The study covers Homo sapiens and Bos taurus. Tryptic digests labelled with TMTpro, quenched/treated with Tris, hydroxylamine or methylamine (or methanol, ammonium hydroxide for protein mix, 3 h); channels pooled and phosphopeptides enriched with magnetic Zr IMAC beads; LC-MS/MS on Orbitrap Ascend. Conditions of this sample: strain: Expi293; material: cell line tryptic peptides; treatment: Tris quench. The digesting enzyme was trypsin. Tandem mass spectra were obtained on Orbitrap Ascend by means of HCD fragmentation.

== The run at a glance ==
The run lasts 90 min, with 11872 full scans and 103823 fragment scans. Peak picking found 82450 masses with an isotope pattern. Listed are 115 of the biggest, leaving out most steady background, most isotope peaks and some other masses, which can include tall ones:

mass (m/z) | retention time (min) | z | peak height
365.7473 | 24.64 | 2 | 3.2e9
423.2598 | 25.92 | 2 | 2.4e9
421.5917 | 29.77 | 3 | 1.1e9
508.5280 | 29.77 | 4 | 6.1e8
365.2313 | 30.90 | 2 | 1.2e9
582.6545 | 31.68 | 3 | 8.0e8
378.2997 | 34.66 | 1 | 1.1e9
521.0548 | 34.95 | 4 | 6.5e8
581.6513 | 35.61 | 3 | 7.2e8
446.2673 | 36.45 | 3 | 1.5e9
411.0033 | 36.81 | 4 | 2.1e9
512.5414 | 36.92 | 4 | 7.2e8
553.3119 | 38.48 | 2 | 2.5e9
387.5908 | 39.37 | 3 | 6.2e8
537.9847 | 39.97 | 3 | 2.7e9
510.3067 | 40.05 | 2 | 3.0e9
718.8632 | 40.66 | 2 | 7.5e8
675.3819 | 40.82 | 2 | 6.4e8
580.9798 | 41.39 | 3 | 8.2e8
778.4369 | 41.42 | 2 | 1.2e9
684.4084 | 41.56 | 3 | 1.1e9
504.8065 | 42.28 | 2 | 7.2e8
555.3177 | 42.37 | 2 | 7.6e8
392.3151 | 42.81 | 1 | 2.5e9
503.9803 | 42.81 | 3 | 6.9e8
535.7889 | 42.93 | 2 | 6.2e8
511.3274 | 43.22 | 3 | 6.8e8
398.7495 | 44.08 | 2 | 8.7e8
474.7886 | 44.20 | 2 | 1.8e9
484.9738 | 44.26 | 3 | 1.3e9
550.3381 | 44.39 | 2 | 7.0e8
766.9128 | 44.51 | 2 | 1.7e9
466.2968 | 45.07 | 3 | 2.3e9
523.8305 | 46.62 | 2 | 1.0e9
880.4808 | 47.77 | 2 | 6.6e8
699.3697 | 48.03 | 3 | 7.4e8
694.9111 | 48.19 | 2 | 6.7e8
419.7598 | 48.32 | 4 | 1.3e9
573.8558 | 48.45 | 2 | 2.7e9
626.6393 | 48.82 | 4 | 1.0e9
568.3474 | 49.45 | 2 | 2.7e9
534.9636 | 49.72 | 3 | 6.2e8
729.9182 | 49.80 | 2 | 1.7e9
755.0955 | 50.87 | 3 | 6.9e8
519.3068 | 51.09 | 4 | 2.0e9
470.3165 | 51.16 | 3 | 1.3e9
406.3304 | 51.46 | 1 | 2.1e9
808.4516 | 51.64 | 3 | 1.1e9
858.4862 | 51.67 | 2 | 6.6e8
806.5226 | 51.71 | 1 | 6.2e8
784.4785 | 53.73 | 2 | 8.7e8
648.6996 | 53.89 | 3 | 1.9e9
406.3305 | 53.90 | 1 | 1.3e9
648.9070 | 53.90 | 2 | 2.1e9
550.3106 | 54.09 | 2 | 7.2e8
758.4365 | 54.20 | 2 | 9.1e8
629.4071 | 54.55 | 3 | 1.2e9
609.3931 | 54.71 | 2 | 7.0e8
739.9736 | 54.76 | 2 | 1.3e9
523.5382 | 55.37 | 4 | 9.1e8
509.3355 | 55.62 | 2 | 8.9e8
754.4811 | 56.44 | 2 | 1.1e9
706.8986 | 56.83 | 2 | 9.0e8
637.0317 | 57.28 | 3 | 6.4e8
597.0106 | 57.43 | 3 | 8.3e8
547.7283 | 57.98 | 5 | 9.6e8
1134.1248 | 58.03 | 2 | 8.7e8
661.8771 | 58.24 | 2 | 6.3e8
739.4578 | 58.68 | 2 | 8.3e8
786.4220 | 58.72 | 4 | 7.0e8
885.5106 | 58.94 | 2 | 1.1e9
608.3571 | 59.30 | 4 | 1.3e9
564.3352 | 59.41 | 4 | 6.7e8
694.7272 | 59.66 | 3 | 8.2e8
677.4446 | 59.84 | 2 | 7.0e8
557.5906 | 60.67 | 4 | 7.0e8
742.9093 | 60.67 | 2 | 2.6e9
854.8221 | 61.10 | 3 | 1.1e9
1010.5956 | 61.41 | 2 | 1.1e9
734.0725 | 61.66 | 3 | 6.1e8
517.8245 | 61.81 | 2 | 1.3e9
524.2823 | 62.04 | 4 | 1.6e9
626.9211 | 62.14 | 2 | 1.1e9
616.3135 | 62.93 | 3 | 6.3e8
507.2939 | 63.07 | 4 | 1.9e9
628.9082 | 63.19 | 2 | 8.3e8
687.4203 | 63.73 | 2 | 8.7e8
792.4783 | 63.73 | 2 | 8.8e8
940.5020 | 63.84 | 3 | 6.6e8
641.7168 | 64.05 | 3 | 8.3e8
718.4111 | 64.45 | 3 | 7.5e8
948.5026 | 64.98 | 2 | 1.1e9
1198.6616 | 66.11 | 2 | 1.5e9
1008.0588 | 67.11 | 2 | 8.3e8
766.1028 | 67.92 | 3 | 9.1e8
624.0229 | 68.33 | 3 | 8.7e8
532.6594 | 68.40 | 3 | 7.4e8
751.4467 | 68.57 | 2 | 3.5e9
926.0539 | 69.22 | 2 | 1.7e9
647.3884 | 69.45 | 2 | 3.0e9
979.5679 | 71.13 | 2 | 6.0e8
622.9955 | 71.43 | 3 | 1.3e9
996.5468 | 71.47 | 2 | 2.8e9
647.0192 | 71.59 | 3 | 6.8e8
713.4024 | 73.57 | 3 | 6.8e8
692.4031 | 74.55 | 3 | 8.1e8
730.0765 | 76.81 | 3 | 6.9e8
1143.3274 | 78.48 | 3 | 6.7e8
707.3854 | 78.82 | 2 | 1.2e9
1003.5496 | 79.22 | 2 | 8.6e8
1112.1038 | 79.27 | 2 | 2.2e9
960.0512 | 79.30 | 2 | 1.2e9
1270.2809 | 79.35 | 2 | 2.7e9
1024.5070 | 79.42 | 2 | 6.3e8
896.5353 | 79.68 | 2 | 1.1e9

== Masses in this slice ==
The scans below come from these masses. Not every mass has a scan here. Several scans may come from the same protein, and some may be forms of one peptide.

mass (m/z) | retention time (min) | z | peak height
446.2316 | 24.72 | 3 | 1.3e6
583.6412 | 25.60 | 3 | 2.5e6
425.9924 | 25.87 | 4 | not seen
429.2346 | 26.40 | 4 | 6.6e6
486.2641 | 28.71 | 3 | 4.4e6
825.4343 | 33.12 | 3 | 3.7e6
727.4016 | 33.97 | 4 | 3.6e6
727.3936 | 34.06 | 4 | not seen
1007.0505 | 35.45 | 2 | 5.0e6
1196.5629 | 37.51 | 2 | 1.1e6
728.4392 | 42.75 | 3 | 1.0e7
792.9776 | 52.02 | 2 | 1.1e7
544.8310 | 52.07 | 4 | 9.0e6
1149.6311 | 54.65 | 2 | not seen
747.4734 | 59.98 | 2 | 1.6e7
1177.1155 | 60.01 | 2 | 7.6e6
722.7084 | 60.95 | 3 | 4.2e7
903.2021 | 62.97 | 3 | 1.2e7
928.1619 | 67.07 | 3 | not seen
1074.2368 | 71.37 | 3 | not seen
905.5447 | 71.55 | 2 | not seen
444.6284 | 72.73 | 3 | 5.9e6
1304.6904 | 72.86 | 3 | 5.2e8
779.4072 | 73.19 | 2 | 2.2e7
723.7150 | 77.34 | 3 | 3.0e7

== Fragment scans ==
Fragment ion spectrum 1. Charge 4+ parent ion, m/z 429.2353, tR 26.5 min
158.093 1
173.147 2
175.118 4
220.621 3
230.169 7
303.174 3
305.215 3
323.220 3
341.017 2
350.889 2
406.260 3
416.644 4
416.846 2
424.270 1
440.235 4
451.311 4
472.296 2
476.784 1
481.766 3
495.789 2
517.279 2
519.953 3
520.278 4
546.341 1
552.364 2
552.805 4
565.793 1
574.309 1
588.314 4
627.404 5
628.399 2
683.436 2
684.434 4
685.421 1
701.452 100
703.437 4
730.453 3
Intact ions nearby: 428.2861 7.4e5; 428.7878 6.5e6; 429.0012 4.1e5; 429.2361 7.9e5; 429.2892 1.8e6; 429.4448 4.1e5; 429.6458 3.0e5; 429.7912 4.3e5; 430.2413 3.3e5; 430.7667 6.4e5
Labelled peaks: 175.118 = y1 +R; 303.174 = y3 +GA; 440.235 = y4 +H; 220.621 = y4(2+); 406.260 = b1 +[TMTpro]-T; 481.766 = b6(2+); 517.279 = b7(2+) +A; 552.805 = b8(2+) +A; 588.314 = b9(2+) +A; 158.093 = y1-NH3; 305.215 = intact tag
Proposed peptide: [TMTpro]-TRAEAEAAAVHGAR - confident, 99%
From: RNA-binding protein 26 (RBM26, Q5T8P6)

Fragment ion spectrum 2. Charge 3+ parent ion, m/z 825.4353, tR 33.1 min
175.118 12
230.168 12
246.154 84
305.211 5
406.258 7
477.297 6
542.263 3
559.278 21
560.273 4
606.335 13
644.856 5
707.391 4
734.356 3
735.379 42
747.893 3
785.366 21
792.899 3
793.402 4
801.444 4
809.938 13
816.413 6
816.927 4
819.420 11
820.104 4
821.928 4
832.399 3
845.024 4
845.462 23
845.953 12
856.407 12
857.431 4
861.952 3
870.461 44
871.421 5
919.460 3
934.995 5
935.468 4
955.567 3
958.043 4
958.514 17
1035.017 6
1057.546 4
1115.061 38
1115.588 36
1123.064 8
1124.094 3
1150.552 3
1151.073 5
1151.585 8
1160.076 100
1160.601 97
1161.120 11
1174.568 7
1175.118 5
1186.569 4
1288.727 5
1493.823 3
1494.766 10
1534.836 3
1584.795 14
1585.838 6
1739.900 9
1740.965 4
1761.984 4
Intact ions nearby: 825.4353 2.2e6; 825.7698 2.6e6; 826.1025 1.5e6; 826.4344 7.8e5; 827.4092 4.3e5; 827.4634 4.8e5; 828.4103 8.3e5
Labelled peaks: 175.118 = y1 +R; 246.154 = y2 +A; 559.278 = y5 +PTD; 785.366 = y7 +PE; 856.407 = y8 +A; 1288.727 = y9 +K[TMTpro]; 644.856 = y9(2+); 821.928 = y12(2+) +PQE; 1739.900 = y13 +P; 870.461 = y13(2+); 934.995 = y14(2+) +E; 1035.017 = y16(2+) +AE; 406.258 = b1 +[TMTpro]-T; 477.297 = b2 +A; 606.335 = b3 +E; 735.379 = b4 +E; 1057.546 = b7 +PPQ; 1186.569 = b8 +E; 809.938 = b9(2+) +K[TMTpro]; 845.462 = b10(2+) +A; 958.514 = b12(2+) +PE; 1115.061 = b15(2+) +PTD; 542.263 = y5-NH3; 861.952 = y13-NH3(2+); 801.444 = b9-NH3(2+); 819.420 = precursor-H2O(3+); 305.211 = intact tag
Proposed peptide: [TMTpro]-TAEEPPQEK[TMTpro]APEPTDAR - confident, 99%
From: 17S U2 SnRNP complex component HTATSF1 (HTATSF1, O43719)

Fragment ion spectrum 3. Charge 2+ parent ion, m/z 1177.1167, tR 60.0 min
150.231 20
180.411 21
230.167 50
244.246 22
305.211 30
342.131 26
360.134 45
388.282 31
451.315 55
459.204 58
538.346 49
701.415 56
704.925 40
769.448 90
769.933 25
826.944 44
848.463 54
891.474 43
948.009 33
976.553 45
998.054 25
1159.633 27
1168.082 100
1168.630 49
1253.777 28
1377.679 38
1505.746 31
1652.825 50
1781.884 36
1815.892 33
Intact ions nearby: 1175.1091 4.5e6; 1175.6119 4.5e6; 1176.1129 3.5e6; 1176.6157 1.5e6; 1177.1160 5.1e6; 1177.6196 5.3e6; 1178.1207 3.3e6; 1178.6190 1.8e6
Labelled peaks: 451.315 = y1 +K[TMTpro]; 538.346 = y2 +S; 701.415 = y3 +Y; 848.463 = y4 +F; 976.553 = y5 +Q; 769.448 = y7(2+) +EK[TMTpro]; 826.944 = y8(2+) +D; 891.474 = y9(2+) +E; 948.009 = y10(2+) +I; 360.134 = b3 +[Acetyl]-TSE; 459.204 = b4 +V; 1377.679 = b9; 1505.746 = b10 +Q; 1652.825 = b11 +F; 1815.892 = b12 +Y; 342.131 = b3-H2O; 1168.630 = precursor-NH3(2+); 305.211 = intact tag
Proposed peptide: [Acetyl]-TSEVIEDEK[TMTpro]QFYSK[TMTpro] - confident, 99%
From: N-terminal Xaa-Pro-Lys N-methyltransferase 1 (NTMT1, Q9BV86)

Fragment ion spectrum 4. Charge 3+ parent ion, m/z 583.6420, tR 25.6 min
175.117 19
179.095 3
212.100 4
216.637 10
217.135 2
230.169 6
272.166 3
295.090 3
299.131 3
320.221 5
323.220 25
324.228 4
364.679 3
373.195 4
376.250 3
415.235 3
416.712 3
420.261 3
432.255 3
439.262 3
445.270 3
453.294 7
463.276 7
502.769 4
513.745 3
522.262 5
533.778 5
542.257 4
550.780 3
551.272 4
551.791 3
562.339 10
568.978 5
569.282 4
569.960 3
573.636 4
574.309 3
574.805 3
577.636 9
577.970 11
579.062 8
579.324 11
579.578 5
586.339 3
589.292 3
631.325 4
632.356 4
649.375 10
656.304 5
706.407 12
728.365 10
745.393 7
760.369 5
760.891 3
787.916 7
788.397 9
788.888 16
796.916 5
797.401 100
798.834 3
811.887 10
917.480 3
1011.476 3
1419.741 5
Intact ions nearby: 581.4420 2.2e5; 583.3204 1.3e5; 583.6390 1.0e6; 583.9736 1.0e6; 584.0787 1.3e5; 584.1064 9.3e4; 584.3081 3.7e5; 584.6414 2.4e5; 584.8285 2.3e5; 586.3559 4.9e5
Labelled peaks: 175.117 = y1 +R; 216.637 = y3(2+) +TR; 745.393 = y6 +PSE; 373.195 = y6(2+); 416.712 = y7(2+) +S; 522.262 = y9(2+) +PN; 550.780 = y10(2+) +G; 376.250 = b1 +[TMTpro]-A; 463.276 = b2 +S; 649.375 = b4 +VS; 706.407 = b5 +G; 787.916 = b13(2+); 415.235 = y3-NH3; 631.325 = y5-NH3; 728.365 = y6-NH3; 513.745 = y9-NH3(2+); 542.257 = y10-NH3(2+); 445.270 = b2-H2O; 577.636 = precursor-H2O(3+); 577.970 = precursor-NH3(3+); 299.131 = internal-PNS
Proposed peptide: [TMTpro]-ASVSGPNSPSETRR - confident, 99%
From: E3 ubiquitin-protein ligase Midline-1 (MID1, O15344)

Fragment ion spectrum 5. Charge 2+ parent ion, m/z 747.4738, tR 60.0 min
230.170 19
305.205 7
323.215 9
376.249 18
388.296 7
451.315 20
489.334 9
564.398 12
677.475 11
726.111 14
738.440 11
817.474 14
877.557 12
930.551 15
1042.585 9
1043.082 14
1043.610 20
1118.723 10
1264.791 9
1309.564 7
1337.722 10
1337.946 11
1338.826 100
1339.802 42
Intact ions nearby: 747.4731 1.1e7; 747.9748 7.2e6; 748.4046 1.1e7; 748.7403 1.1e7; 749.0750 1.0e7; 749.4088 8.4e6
Labelled peaks: 451.315 = y1 +K[TMTpro]; 564.398 = y2 +L; 677.475 = y3 +L; 877.557 = y5 +AE; 1118.723 = y7 +IQ; 376.249 = b1 +[TMTpro]-A; 489.334 = b2 +I; 817.474 = b5 +QAE; 930.551 = b6 +L
Proposed peptide: [TMTpro]-AIQAELLK[TMTpro] - confident, 99%
From: Peptidyl-prolyl cis-trans isomerase D (PPID, Q08752)

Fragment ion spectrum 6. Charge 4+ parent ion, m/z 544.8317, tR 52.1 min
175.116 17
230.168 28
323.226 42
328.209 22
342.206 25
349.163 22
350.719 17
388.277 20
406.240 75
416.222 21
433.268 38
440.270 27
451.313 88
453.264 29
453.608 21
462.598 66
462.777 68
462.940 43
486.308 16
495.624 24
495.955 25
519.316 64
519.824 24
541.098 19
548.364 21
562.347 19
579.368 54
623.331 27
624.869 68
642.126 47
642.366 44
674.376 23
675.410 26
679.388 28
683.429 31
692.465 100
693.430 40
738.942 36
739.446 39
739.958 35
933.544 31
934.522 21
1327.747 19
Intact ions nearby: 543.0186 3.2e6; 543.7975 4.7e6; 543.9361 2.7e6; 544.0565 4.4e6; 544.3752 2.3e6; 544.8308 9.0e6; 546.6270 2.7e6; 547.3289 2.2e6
Labelled peaks: 451.313 = y1 +K[TMTpro]; 579.368 = y2 +Q; 692.465 = y3 +L; 433.268 = b1 +[TMTpro]-Q; 683.429 = b3 +LH; 342.206 = b3(2+); 406.240 = b4(2+) +Q; 462.777 = b5(2+) +L; 519.316 = b6(2+) +L; 624.869 = b8(2+) +PN; 462.598 = b9(3+) +H; 495.624 = b10(3+) +V; 562.347 = y2-NH3; 738.942 = y10-NH3(2+); 495.955 = b10(3+)+i; 739.446 = y10-NH3(2+)+i
Proposed peptide: [TMTpro]-QLHQLLPNHVLQK[TMTpro] - confident, 99%
From: Poly(A) polymerase alpha (PAPOLA, P51003)

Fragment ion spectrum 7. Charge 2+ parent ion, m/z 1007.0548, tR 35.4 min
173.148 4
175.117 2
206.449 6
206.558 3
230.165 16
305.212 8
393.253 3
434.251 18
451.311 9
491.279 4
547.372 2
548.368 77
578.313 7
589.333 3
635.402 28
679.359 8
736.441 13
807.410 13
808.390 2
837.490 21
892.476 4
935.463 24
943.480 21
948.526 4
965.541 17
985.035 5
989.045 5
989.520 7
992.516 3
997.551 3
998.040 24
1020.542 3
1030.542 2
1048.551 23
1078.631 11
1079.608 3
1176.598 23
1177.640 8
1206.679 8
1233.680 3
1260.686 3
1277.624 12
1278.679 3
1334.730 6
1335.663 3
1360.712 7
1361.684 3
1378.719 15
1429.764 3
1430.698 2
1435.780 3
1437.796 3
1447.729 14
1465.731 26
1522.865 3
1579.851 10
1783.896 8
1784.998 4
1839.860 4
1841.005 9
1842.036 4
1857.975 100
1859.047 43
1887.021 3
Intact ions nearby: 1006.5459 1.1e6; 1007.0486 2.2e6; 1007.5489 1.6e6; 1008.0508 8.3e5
Labelled peaks: 451.311 = y1 +K[TMTpro]; 548.368 = y2 +P; 635.402 = y3 +S; 736.441 = y4 +T; 837.490 = y5 +T; 965.541 = y6 +Q; 1078.631 = y7 +L; 1206.679 = y8 +Q; 1334.730 = y9 +Q; 1435.780 = y10 +T; 1522.865 = y11 +S; 1579.851 = y12 +G; 434.251 = b1 +[TMTpro]-E; 491.279 = b2 +G; 578.313 = b3 +S; 679.359 = b4 +T; 807.410 = b5 +Q; 935.463 = b6 +Q; 1048.551 = b7 +L; 1176.598 = b8 +Q; 1378.719 = b10 +TT; 1465.731 = b11 +S; 948.526 = y6-NH3; 1030.542 = b7-H2O; 1360.712 = b10-H2O; 1361.684 = b10-NH3; 1447.729 = b11-H2O; 998.040 = precursor-H2O(2+); 305.212 = intact tag
Proposed peptide: [TMTpro]-EGSTQQLQTTSPK[TMTpro] - confident, 99%
From: RNA-binding protein 26 (RBM26, Q5T8P6)

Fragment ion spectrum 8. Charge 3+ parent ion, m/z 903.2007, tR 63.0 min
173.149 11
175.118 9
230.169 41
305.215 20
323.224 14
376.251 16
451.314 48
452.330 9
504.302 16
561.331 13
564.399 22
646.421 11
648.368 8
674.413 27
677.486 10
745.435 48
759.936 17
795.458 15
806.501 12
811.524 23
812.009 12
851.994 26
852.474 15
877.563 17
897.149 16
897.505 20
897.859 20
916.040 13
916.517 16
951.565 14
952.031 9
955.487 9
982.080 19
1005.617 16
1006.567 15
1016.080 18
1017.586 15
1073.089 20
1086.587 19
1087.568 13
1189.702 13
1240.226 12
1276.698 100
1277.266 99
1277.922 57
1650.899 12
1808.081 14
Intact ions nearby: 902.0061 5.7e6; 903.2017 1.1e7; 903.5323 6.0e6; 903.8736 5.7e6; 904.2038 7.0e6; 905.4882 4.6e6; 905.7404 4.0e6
Compared with scan 5, this peptide measures about 1213.65 Da heavier. The peaks in common include scan 5's b1, y1, y2, y3 and y5.
Labelled peaks: 451.314 = y1 +K[TMTpro]; 564.399 = y2 +L; 677.486 = y3 +L; 877.563 = y5 +AE; 1005.617 = y6 +Q; 811.524 = y9(2+) +K[TMTpro]AI; 982.080 = y12(2+) +PED; 376.251 = b1 +[TMTpro]-A; 504.302 = b2 +Q; 561.331 = b3 +G; 674.413 = b4 +I; 1086.587 = b8; 759.936 = b9(2+) +K[TMTpro]; 795.458 = b10(2+) +A; 851.994 = b11(2+) +I; 916.040 = b12(2+) +Q; 951.565 = b13(2+) +A; 1016.080 = b14(2+) +E; 646.421 = a4; 305.215 = intact tag
Proposed peptide: [TMTpro]-AQGIAPEDK[TMTpro]AIQAELLK[TMTpro] - confident, 99%
From: Peptidyl-prolyl cis-trans isomerase D (PPID, Q08752)

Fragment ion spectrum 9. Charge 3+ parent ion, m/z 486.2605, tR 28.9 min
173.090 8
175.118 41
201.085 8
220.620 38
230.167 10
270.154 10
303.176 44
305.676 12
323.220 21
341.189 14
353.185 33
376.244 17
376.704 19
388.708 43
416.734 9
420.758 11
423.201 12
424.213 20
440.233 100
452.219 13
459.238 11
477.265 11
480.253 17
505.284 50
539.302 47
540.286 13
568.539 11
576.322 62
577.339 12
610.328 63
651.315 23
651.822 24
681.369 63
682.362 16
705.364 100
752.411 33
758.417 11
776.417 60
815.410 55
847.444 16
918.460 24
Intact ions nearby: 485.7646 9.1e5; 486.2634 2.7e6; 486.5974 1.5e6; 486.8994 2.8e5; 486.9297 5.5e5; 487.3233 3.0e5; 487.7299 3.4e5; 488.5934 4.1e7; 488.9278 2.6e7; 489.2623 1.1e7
Against scan 1, the neutral mass is about 257.15 Da lighter. The peaks in common include that scan's y1, y3, y4 and y4(2+).
Labelled peaks: 175.118 = y1 +R; 303.176 = y3 +GA; 440.233 = y4 +H; 220.620 = y4(2+); 539.302 = y5 +V; 270.154 = y5(2+); 610.328 = y6 +A; 305.676 = y6(2+); 681.369 = y7 +A; 341.189 = y7(2+); 752.411 = y8 +A; 376.704 = y8(2+); 376.244 = b1 +[TMTpro]-A; 505.284 = b2 +E; 576.322 = b3 +A; 705.364 = b4 +E; 776.417 = b5 +A; 847.444 = b6 +A; 918.460 = b7 +A; 423.201 = y4-NH3; 480.253 = precursor-H2O(3+); 173.090 = internal-EA-CO; 201.085 = internal-EA
Proposed peptide: [TMTpro]-AEAEAAAVHGAR - confident, 99%
From: RNA-binding protein 26 (RBM26, Q5T8P6)

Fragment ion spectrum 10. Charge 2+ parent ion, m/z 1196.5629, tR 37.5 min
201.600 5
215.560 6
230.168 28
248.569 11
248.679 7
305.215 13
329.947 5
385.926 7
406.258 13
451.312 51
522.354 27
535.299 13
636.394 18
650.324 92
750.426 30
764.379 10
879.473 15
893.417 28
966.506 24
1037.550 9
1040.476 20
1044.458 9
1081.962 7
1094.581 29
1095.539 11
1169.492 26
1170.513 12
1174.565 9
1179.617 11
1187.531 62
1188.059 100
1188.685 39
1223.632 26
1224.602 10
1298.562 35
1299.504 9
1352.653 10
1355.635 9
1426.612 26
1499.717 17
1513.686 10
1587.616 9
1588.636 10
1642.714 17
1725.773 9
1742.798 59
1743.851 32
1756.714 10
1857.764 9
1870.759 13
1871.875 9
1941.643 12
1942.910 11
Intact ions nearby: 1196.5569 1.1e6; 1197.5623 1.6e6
Labelled peaks: 451.312 = y1 +K[TMTpro]; 522.354 = y2 +A; 636.394 = y3 +N; 750.426 = y4 +N; 879.473 = y5 +E; 966.506 = y6 +S; 1037.550 = y7 +A; 1094.581 = y8 +G; 1223.632 = y9 +E; 1352.653 = y10 +E; 1499.717 = y11 +F; 1742.798 = y14 +GGE; 406.258 = b1 +[TMTpro]-T; 535.299 = b2 +E; 650.324 = b3 +D; 764.379 = b5 +GG; 893.417 = b6 +E; 1040.476 = b7 +F; 1298.562 = b9 +EE; 1426.612 = b11 +GA; 1513.686 = b12 +S; 1642.714 = b13 +E; 1756.714 = b14 +N; 1870.759 = b15 +N; 1725.773 = y14-NH3; 1188.059 = precursor-NH3(2+)
Proposed peptide: [TMTpro]-TEDGGEFEEGASENNAK[TMTpro] - confident, 99%
From: 17S U2 SnRNP complex component HTATSF1 (HTATSF1, O43719)

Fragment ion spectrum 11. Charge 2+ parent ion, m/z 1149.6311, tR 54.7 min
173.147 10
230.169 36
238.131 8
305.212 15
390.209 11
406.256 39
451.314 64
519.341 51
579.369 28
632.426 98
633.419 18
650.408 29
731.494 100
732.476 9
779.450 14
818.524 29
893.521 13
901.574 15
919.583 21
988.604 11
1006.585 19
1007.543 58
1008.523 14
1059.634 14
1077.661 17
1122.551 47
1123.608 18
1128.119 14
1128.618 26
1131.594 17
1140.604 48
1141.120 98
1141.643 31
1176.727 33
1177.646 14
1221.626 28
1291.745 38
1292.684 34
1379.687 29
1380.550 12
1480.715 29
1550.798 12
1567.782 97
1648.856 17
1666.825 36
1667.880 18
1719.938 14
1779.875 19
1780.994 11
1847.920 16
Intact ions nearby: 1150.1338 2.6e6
Labelled peaks: 451.314 = y1 +K[TMTpro]; 579.369 = y2 +Q; 650.408 = y3 +A; 779.450 = y4 +E; 1007.543 = y6 +NN; 1122.551 = y7 +D; 1221.626 = y8 +V; 1292.684 = y9 +A; 1379.687 = y10 +S; 1480.715 = y11 +T; 1567.782 = y12 +S; 1666.825 = y13 +V; 406.256 = b1 +[TMTpro]-T; 519.341 = b2 +L; 632.426 = b3 +L; 731.494 = b4 +V; 818.524 = b5 +S; 919.583 = b6 +T; 1006.585 = b7 +S; 1077.661 = b8 +A; 1176.727 = b9 +V; 1291.745 = b10 +D; 1648.856 = b13 +NNE; 1719.938 = b14 +A; 1847.920 = b15 +Q; 901.574 = b6-H2O; 988.604 = b7-H2O; 1059.634 = b8-H2O; 1141.120 = precursor-NH3(2+); 305.212 = intact tag
Proposed peptide: [TMTpro]-TLLVSTSAVDNNEAQK[TMTpro] - confident, 99%
From: RNA-binding protein 26 (RBM26, Q5T8P6)

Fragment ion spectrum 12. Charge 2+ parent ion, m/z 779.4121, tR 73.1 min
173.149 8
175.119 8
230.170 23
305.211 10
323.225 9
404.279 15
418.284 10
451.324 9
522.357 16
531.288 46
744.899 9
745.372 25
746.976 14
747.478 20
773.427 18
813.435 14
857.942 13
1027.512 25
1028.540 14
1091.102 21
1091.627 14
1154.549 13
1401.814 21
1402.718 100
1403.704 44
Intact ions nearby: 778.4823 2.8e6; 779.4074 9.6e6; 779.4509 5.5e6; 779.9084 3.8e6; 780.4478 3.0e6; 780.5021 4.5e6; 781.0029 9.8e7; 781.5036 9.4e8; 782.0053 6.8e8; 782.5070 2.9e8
Labelled peaks: 175.119 = y1 +R; 531.288 = y5; 745.372 = y7 +VD; 1154.549 = y10 +FFD; 404.279 = b1 +[TMTpro]-V; 813.435 = b4 +FFD; 305.211 = intact tag
Proposed peptide: [TMTpro]-VFFDVDIGGER - possible, 60%
From: Peptidyl-prolyl cis-trans isomerase D (PPID, Q08752), if the peptide is right

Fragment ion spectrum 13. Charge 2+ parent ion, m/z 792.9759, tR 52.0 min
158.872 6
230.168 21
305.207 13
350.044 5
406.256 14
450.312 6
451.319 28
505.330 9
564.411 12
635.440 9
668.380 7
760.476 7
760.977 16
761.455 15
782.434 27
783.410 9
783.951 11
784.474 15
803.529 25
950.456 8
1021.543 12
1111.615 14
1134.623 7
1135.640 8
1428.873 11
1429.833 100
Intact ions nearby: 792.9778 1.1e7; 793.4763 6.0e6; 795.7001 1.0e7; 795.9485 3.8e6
Labelled peaks: 451.319 = y1 +K[TMTpro]; 635.440 = y3 +AL; 803.529 = y5 +PA; 505.330 = b2 +[TMTpro]-TV; 782.434 = b4 +YN; 784.474 = precursor-NH3(2+)
Proposed peptide: [TMTpro]-TVYNPAALK[TMTpro] - confident, 99%
From: RNA-binding protein 26 (RBM26, Q5T8P6)

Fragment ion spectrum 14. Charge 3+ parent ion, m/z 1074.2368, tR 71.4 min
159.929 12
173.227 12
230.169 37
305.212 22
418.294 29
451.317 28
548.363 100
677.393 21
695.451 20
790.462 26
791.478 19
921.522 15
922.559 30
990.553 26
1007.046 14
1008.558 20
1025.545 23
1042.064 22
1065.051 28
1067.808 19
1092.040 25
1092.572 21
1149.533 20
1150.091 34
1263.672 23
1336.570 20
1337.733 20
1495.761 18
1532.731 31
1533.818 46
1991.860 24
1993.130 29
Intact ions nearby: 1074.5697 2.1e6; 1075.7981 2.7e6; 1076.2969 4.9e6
Labelled peaks: 451.317 = y1 +K[TMTpro]; 548.363 = y2 +P; 922.559 = y6; 1007.046 = y13(2+); 418.294 = b1 +[TMTpro]-L; 677.393 = b3 +C[Carbamidomethyl]V; 790.462 = b4 +I; 990.553 = b6 +AE; 791.478 = y4-NH3; 1025.545 = b13-H2O(2+); 305.212 = intact tag
Proposed peptide: [TMTpro]-LC[Carbamidomethyl]VIAEC[Carbamidomethyl]GELK[TMTpro]EGDDGGIFPK[TMTpro] with an M+1 precursor - probable, 90%
From: Peptidyl-prolyl cis-trans isomerase D (PPID, Q08752)

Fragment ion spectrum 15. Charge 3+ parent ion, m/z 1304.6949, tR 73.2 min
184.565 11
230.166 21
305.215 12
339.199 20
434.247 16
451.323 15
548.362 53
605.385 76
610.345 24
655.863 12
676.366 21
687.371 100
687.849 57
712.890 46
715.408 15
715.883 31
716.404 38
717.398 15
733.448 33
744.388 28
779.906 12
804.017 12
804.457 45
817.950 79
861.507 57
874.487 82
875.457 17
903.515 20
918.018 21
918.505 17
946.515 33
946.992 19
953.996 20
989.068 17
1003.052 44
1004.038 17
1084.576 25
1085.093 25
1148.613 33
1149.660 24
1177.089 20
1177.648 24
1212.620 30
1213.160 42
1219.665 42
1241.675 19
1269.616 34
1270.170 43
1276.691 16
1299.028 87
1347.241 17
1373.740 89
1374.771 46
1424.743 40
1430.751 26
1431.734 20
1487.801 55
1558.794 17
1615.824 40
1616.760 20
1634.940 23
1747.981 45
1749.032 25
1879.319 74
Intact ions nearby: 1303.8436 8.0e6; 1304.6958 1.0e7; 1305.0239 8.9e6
Labelled peaks: 1213.160 = y18(2+); 1241.675 = y19(2+) +G; 1270.170 = y20(2+) +G; 305.215 = intact tag
Proposed peptide: [TMTpro]-QIPPTVDGM[Oxidation]LGGYGHISSIDINSSRK[TMTpro]FLQR with an M+1 precursor - unlikely, 30%
From: N-terminal Xaa-Pro-Lys N-methyltransferase 1 (NTMT1, Q9BV86), if the peptide is right

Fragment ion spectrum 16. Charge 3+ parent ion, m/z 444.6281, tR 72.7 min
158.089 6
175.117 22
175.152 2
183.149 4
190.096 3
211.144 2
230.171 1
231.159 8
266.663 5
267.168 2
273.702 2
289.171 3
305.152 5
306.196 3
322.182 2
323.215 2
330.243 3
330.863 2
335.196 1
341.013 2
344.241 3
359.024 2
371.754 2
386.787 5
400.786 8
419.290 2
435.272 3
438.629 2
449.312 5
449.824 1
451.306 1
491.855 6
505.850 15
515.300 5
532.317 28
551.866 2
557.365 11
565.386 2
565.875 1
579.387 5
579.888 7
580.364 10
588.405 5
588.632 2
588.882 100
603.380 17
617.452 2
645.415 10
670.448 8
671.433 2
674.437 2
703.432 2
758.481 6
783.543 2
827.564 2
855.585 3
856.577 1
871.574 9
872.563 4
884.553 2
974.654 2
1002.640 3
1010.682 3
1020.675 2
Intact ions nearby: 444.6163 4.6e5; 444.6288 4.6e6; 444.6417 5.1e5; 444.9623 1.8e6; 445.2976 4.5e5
Labelled peaks: 175.117 = y1 +R; 322.182 = y2 +F; 435.272 = y3 +L; 532.317 = y4 +P; 266.663 = y4(2+); 645.415 = y5 +L; 758.481 = y6 +L; 871.574 = y7 +L; 231.159 = b1(2+) +[TMTpro]-R; 344.241 = b3(2+) +LL; 400.786 = b4(2+) +L; 449.312 = b5(2+) +P; 1010.682 = b6 +L; 505.850 = b6(2+); 579.387 = b7(2+) +F; 158.089 = y1-NH3; 305.152 = y2-NH3; 515.300 = y4-NH3; 557.365 = b2-NH3; 670.448 = b3-NH3; 783.543 = b4-NH3; 438.629 = precursor-H2O(3+); 183.149 = internal-LP-CO; 211.144 = internal-LP; 579.888 = b7(2+)+i
Proposed peptide: [TMTpro]-RLLLPLFR - confident, 99%
From: N-terminal Xaa-Pro-Lys N-methyltransferase 1 (NTMT1, Q9BV86)

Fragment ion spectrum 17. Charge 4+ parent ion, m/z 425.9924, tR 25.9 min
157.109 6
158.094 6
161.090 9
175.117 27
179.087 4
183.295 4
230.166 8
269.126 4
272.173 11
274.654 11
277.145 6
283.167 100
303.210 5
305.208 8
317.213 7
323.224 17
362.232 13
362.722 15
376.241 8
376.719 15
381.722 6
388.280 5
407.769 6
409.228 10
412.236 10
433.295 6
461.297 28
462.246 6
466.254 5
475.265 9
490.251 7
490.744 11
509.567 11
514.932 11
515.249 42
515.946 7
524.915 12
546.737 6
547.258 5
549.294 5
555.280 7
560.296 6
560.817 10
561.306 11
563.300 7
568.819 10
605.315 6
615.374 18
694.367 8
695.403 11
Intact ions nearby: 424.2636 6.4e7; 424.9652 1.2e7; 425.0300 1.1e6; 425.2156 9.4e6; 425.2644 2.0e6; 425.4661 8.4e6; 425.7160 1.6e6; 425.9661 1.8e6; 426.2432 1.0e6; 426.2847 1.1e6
Labelled peaks: 175.117 = y1 +R; 272.173 = y2 +P; 283.167 = y4(2+) +HR; 475.265 = y8(2+); 362.232 = b1 +[TMTpro]-G; 461.297 = b2 +V; 615.374 = b4 +PG; 376.719 = b5(2+) +H; 412.236 = b6(2+) +A; 568.819 = b9(2+) +VVD; 274.654 = y4-NH3(2+); 563.300 = y10-H2O(2+); 561.306 = internal-PGHAVV
Proposed peptide: [TMTpro]-GVPGHAVVDHRPR - confident, 99%
From: RNA-binding protein 26 (RBM26, Q5T8P6)

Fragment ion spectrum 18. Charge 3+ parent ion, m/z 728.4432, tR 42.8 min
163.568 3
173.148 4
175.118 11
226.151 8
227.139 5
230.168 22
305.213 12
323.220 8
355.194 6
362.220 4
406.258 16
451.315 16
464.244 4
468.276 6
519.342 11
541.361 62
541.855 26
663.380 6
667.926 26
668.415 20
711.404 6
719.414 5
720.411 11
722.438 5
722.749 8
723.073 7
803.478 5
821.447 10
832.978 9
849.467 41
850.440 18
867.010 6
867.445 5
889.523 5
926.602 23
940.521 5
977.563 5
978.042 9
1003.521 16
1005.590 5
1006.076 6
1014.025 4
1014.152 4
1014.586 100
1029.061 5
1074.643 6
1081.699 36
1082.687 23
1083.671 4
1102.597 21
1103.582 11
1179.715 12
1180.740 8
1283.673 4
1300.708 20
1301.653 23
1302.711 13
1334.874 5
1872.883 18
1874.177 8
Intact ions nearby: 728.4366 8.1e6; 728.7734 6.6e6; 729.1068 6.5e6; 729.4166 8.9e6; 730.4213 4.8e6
Labelled peaks: 451.315 = y1 +K[TMTpro]; 1081.699 = y4 +PTK[TMTpro]; 541.361 = y4(2+); 1334.874 = y7 +PGV; 667.926 = y7(2+); 832.978 = y11(2+); 889.523 = y12(2+) +I; 406.258 = b1 +[TMTpro]-T; 519.342 = b2 +I; 720.411 = b5 +GSG; 849.467 = b6 +E; 1003.521 = b8 +PG; 1102.597 = b9 +V; 1300.708 = b11 +PT; 867.010 = b12(2+) +K[TMTpro]; 722.438 = precursor-H2O(3+); 722.749 = precursor-NH3(3+); 355.194 = internal-GVPT; 305.213 = intact tag
Proposed peptide: [TMTpro]-TIGSGEPGVPTK[TMTpro]K[TMTpro] - confident, 99%
From: RNA-binding protein 26 (RBM26, Q5T8P6)

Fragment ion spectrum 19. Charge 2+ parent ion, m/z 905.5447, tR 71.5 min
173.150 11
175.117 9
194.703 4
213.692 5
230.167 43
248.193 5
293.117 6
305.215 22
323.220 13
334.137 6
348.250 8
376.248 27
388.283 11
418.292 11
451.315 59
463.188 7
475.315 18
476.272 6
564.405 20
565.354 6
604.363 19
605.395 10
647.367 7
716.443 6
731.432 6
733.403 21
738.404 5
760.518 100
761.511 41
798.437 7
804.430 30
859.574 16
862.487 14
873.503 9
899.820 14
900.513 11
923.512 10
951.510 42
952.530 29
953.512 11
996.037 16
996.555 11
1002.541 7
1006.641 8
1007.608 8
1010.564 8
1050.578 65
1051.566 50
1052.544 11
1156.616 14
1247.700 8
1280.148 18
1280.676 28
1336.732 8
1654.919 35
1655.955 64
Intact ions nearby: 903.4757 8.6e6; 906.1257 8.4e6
Labelled peaks: 451.315 = y1 +K[TMTpro]; 564.405 = y2 +I; 760.518 = y4 +PV; 859.574 = y5 +V; 1006.641 = y6 +F; 376.248 = b1 +[TMTpro]-A; 475.315 = b2 +V; 604.363 = b3 +E; 733.403 = b4 +E; 804.430 = b5 +A; 951.510 = b6 +F; 1050.578 = b7 +V; 348.250 = a1; 923.512 = a6; 305.215 = intact tag
Proposed peptide: [TMTpro]-AVEEAFVPVIK[TMTpro] - confident, 99%
From: Poly(A) polymerase alpha (PAPOLA, P51003) (or a close relative)

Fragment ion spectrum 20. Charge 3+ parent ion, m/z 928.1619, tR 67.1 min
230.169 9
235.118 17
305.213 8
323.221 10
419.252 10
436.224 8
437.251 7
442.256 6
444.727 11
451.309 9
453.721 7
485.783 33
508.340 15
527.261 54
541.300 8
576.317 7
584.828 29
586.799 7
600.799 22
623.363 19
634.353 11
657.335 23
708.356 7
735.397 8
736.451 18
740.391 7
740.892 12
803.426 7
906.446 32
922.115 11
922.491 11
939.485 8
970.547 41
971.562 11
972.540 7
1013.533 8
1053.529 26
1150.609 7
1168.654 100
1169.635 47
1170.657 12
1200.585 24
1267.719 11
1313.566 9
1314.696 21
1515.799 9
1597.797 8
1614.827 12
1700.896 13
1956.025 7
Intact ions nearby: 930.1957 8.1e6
Labelled peaks: 451.309 = y1 +K[TMTpro]; 508.340 = y2 +G; 623.363 = y3 +D; 736.451 = y4 +L; 437.251 = y5(2+) +H; 970.547 = y6 +P; 485.783 = y6(2+); 1168.654 = y8 +PT; 584.828 = y8(2+); 1267.719 = y9 +V; 735.397 = y11(2+) +TT; 419.252 = b1 +[TMTpro]-N; 634.353 = b3 +TN; 906.446 = b6 +GSQ; 1053.529 = b7 +F; 1200.585 = b8 +F; 1515.799 = b11 +ITT; 1614.827 = b12 +V; 576.317 = y8-NH3(2+); 1597.797 = b12-NH3; 922.491 = precursor-NH3(3+); 235.118 = internal-PH; 305.213 = intact tag
Proposed peptide: [TMTpro]-NTNGSQFFITTVPTPHLDGK[TMTpro] - confident, 99%
From: Peptidyl-prolyl cis-trans isomerase D (PPID, Q08752)

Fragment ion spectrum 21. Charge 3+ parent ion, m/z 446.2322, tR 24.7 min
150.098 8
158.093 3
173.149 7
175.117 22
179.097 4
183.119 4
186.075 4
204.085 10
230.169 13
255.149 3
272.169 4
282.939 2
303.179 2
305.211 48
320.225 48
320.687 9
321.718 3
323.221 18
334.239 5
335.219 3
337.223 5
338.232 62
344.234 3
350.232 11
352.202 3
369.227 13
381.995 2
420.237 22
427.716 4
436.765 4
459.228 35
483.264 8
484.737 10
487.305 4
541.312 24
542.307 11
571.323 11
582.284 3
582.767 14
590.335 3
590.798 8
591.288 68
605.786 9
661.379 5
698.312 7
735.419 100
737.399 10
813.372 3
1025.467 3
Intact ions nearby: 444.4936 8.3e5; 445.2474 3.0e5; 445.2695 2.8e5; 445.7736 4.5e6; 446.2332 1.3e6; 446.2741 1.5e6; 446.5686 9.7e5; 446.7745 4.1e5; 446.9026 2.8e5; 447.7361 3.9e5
Labelled peaks: 175.117 = y1 +R; 272.169 = y2 +P; 483.264 = y4 +NP; 459.228 = y7(2+) +YDR; 420.237 = b1 +[TMTpro]-D; 427.716 = b4(2+) +YDR; 484.737 = b5(2+) +N; 158.093 = y1-NH3; 305.211 = intact tag
Proposed peptide: [TMTpro]-DYDRNPPR - confident, 99%
From: RNA-binding protein 26 (RBM26, Q5T8P6)

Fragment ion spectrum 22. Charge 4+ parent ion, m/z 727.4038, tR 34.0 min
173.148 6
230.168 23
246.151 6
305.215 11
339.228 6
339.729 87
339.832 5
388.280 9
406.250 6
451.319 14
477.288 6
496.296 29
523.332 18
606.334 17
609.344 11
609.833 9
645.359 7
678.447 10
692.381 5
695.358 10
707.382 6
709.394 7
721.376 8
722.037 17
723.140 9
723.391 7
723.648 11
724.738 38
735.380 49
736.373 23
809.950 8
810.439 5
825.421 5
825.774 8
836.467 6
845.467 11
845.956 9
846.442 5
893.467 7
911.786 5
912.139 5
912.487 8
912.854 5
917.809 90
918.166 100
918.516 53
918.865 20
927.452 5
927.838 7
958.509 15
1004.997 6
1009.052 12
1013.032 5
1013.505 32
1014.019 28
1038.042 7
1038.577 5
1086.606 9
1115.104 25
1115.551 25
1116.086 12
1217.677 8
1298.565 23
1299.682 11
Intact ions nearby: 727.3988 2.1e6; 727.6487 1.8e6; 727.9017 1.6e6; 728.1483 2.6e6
Relative to scan 2, the neutral mass is about 432.30 Da heavier. The peaks in common include that scan's b2, b3, b4, b9(2+), b10(2+) and b12(2+). Moved by the same mass, divided by the ion's charge: scan 2's y2 to 678.447 (y3 here), y7 to 1217.677 (y8 here), y13(2+) to 1086.606 (y14(2+) here).
Labelled peaks: 451.319 = y1 +K[TMTpro]; 678.447 = y3 +AR; 339.729 = y3(2+); 496.296 = y6(2+) +PTD; 1217.677 = y8 +PE; 609.344 = y8(2+); 692.381 = y13(3+); 1086.606 = y14(2+) +P; 724.738 = y14(3+); 477.288 = b2 +[TMTpro]-TA; 606.334 = b3 +E; 735.380 = b4 +E; 809.950 = b9(2+); 845.467 = b10(2+) +A; 958.509 = b12(2+) +PE; 836.467 = b10-H2O(2+); 707.382 = a4; 723.140 = precursor-NH3(4+); 305.215 = intact tag; 723.391 = precursor-NH3(4+)+i; 723.648 = precursor-NH3(4+)+2i
Proposed peptide: [TMTpro]-TAEEPPQEK[TMTpro]APEPTDARK[TMTpro] - probable, 90%
From: 17S U2 SnRNP complex component HTATSF1 (HTATSF1, O43719)

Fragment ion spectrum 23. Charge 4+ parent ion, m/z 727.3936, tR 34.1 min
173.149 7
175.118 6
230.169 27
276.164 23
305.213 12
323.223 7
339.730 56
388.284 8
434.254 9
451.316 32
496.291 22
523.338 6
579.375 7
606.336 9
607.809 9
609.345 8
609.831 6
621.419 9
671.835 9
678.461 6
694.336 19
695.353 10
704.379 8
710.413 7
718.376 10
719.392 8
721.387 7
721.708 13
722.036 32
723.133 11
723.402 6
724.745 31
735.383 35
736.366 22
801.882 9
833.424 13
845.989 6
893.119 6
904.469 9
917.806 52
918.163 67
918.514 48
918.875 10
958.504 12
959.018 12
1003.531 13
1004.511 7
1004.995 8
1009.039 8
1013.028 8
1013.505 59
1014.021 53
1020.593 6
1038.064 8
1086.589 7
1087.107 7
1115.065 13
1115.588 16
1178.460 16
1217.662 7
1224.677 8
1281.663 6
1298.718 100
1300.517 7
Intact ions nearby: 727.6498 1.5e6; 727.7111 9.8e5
The same precursor as scan 22 and at about the same time. Shared peaks include that scan's y1, y3, y3(2+), y6(2+), y8, y8(2+), y14(2+) and y14(3+).
Labelled peaks: 451.316 = y1 +K[TMTpro]; 678.461 = y3 +AR; 339.730 = y3(2+); 496.291 = y6(2+) +PTD; 1217.662 = y8 +PE; 609.345 = y8(2+); 1038.064 = y13(2+); 1086.589 = y14(2+) +P; 724.745 = y14(3+); 606.336 = b3 +[TMTpro]-TAE; 735.383 = b4 +E; 958.504 = b12(2+); 1115.065 = b15(2+) +PTD; 723.133 = precursor-NH3(4+); 305.213 = intact tag
Proposed peptide: [TMTpro]-TAEEPPQEK[TMTpro]APEPTDARK[TMTpro] - probable, 90%
From: 17S U2 SnRNP complex component HTATSF1 (HTATSF1, O43719)

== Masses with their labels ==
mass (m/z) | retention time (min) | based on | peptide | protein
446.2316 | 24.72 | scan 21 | [TMTpro]-DYDRNPPR | RBM26
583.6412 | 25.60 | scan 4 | [TMTpro]-ASVSGPNSPSETRR | MID1
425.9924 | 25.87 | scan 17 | [TMTpro]-GVPGHAVVDHRPR | RBM26
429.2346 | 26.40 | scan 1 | [TMTpro]-TRAEAEAAAVHGAR | RBM26
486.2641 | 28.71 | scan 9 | [TMTpro]-AEAEAAAVHGAR | RBM26
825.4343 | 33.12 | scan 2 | [TMTpro]-TAEEPPQEK[TMTpro]APEPTDAR | HTATSF1
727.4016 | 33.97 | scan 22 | [TMTpro]-TAEEPPQEK[TMTpro]APEPTDARK[TMTpro] | HTATSF1
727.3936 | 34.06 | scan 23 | [TMTpro]-TAEEPPQEK[TMTpro]APEPTDARK[TMTpro] | HTATSF1
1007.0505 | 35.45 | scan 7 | [TMTpro]-EGSTQQLQTTSPK[TMTpro] | RBM26
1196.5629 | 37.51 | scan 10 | [TMTpro]-TEDGGEFEEGASENNAK[TMTpro] | HTATSF1
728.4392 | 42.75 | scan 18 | [TMTpro]-TIGSGEPGVPTK[TMTpro]K[TMTpro] | RBM26
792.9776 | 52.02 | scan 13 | [TMTpro]-TVYNPAALK[TMTpro] | RBM26
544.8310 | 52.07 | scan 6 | [TMTpro]-QLHQLLPNHVLQK[TMTpro] | PAPOLA
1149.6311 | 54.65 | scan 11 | [TMTpro]-TLLVSTSAVDNNEAQK[TMTpro] | RBM26
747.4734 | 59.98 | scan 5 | [TMTpro]-AIQAELLK[TMTpro] | PPID
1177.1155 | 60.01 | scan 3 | [Acetyl]-TSEVIEDEK[TMTpro]QFYSK[TMTpro] | NTMT1
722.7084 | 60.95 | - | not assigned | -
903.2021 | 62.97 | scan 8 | [TMTpro]-AQGIAPEDK[TMTpro]AIQAELLK[TMTpro] | PPID
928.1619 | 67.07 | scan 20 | [TMTpro]-NTNGSQFFITTVPTPHLDGK[TMTpro] | PPID
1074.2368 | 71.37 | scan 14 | [TMTpro]-LC[Carbamidomethyl]VIAEC[Carbamidomethyl]GELK[TMTpro]EGDDGGIFPK[TMTpro] with an M+1 precursor | PPID
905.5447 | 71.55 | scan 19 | [TMTpro]-AVEEAFVPVIK[TMTpro] | PAPOLA (or a close relative)
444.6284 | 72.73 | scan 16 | [TMTpro]-RLLLPLFR | NTMT1
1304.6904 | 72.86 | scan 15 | [TMTpro]-QIPPTVDGM[Oxidation]LGGYGHISSIDINSSRK[TMTpro]FLQR with an M+1 precursor (only a guess) | NTMT1, if the peptide is right
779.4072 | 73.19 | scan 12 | [TMTpro]-VFFDVDIGGER (uncertain) | PPID, if the peptide is right
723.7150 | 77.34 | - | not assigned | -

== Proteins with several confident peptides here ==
- Scans 1, 7, 9, 11, 13, 17, 18 and 21: 8 peptides of RNA-binding protein 26 (RBM26, Q5T8P6). These scans cover residues 154-161, 493-505, 606-618, 697-705, 710-725, 879-891 and 934-947 of its 1007 residues.
- Scans 2, 10, 22 and 23: 3 peptides of 17S U2 SnRNP complex component HTATSF1 (HTATSF1, O43719). These scans cover residues 96-113 and 434-450 of its 755 residues.
- Scans 3 and 16: 2 peptides of N-terminal Xaa-Pro-Lys N-methyltransferase 1 (NTMT1, Q9BV86). These scans cover residues 2-15 and 78-85 of its 223 residues. Scan 15 may belong here too.
- Scans 5, 8, 14 and 20: 4 peptides of Peptidyl-prolyl cis-trans isomerase D (PPID, Q08752). These scans cover residues 126-145, 175-195 and 333-349 of its 370 residues. Scan 12 may belong here too.
- Scans 6 and 19: 2 peptides of Poly(A) polymerase alpha (PAPOLA, P51003). These scans cover residues 148-158 and 492-504 of its 745 residues. 1 of the peptides could also come from a close relative.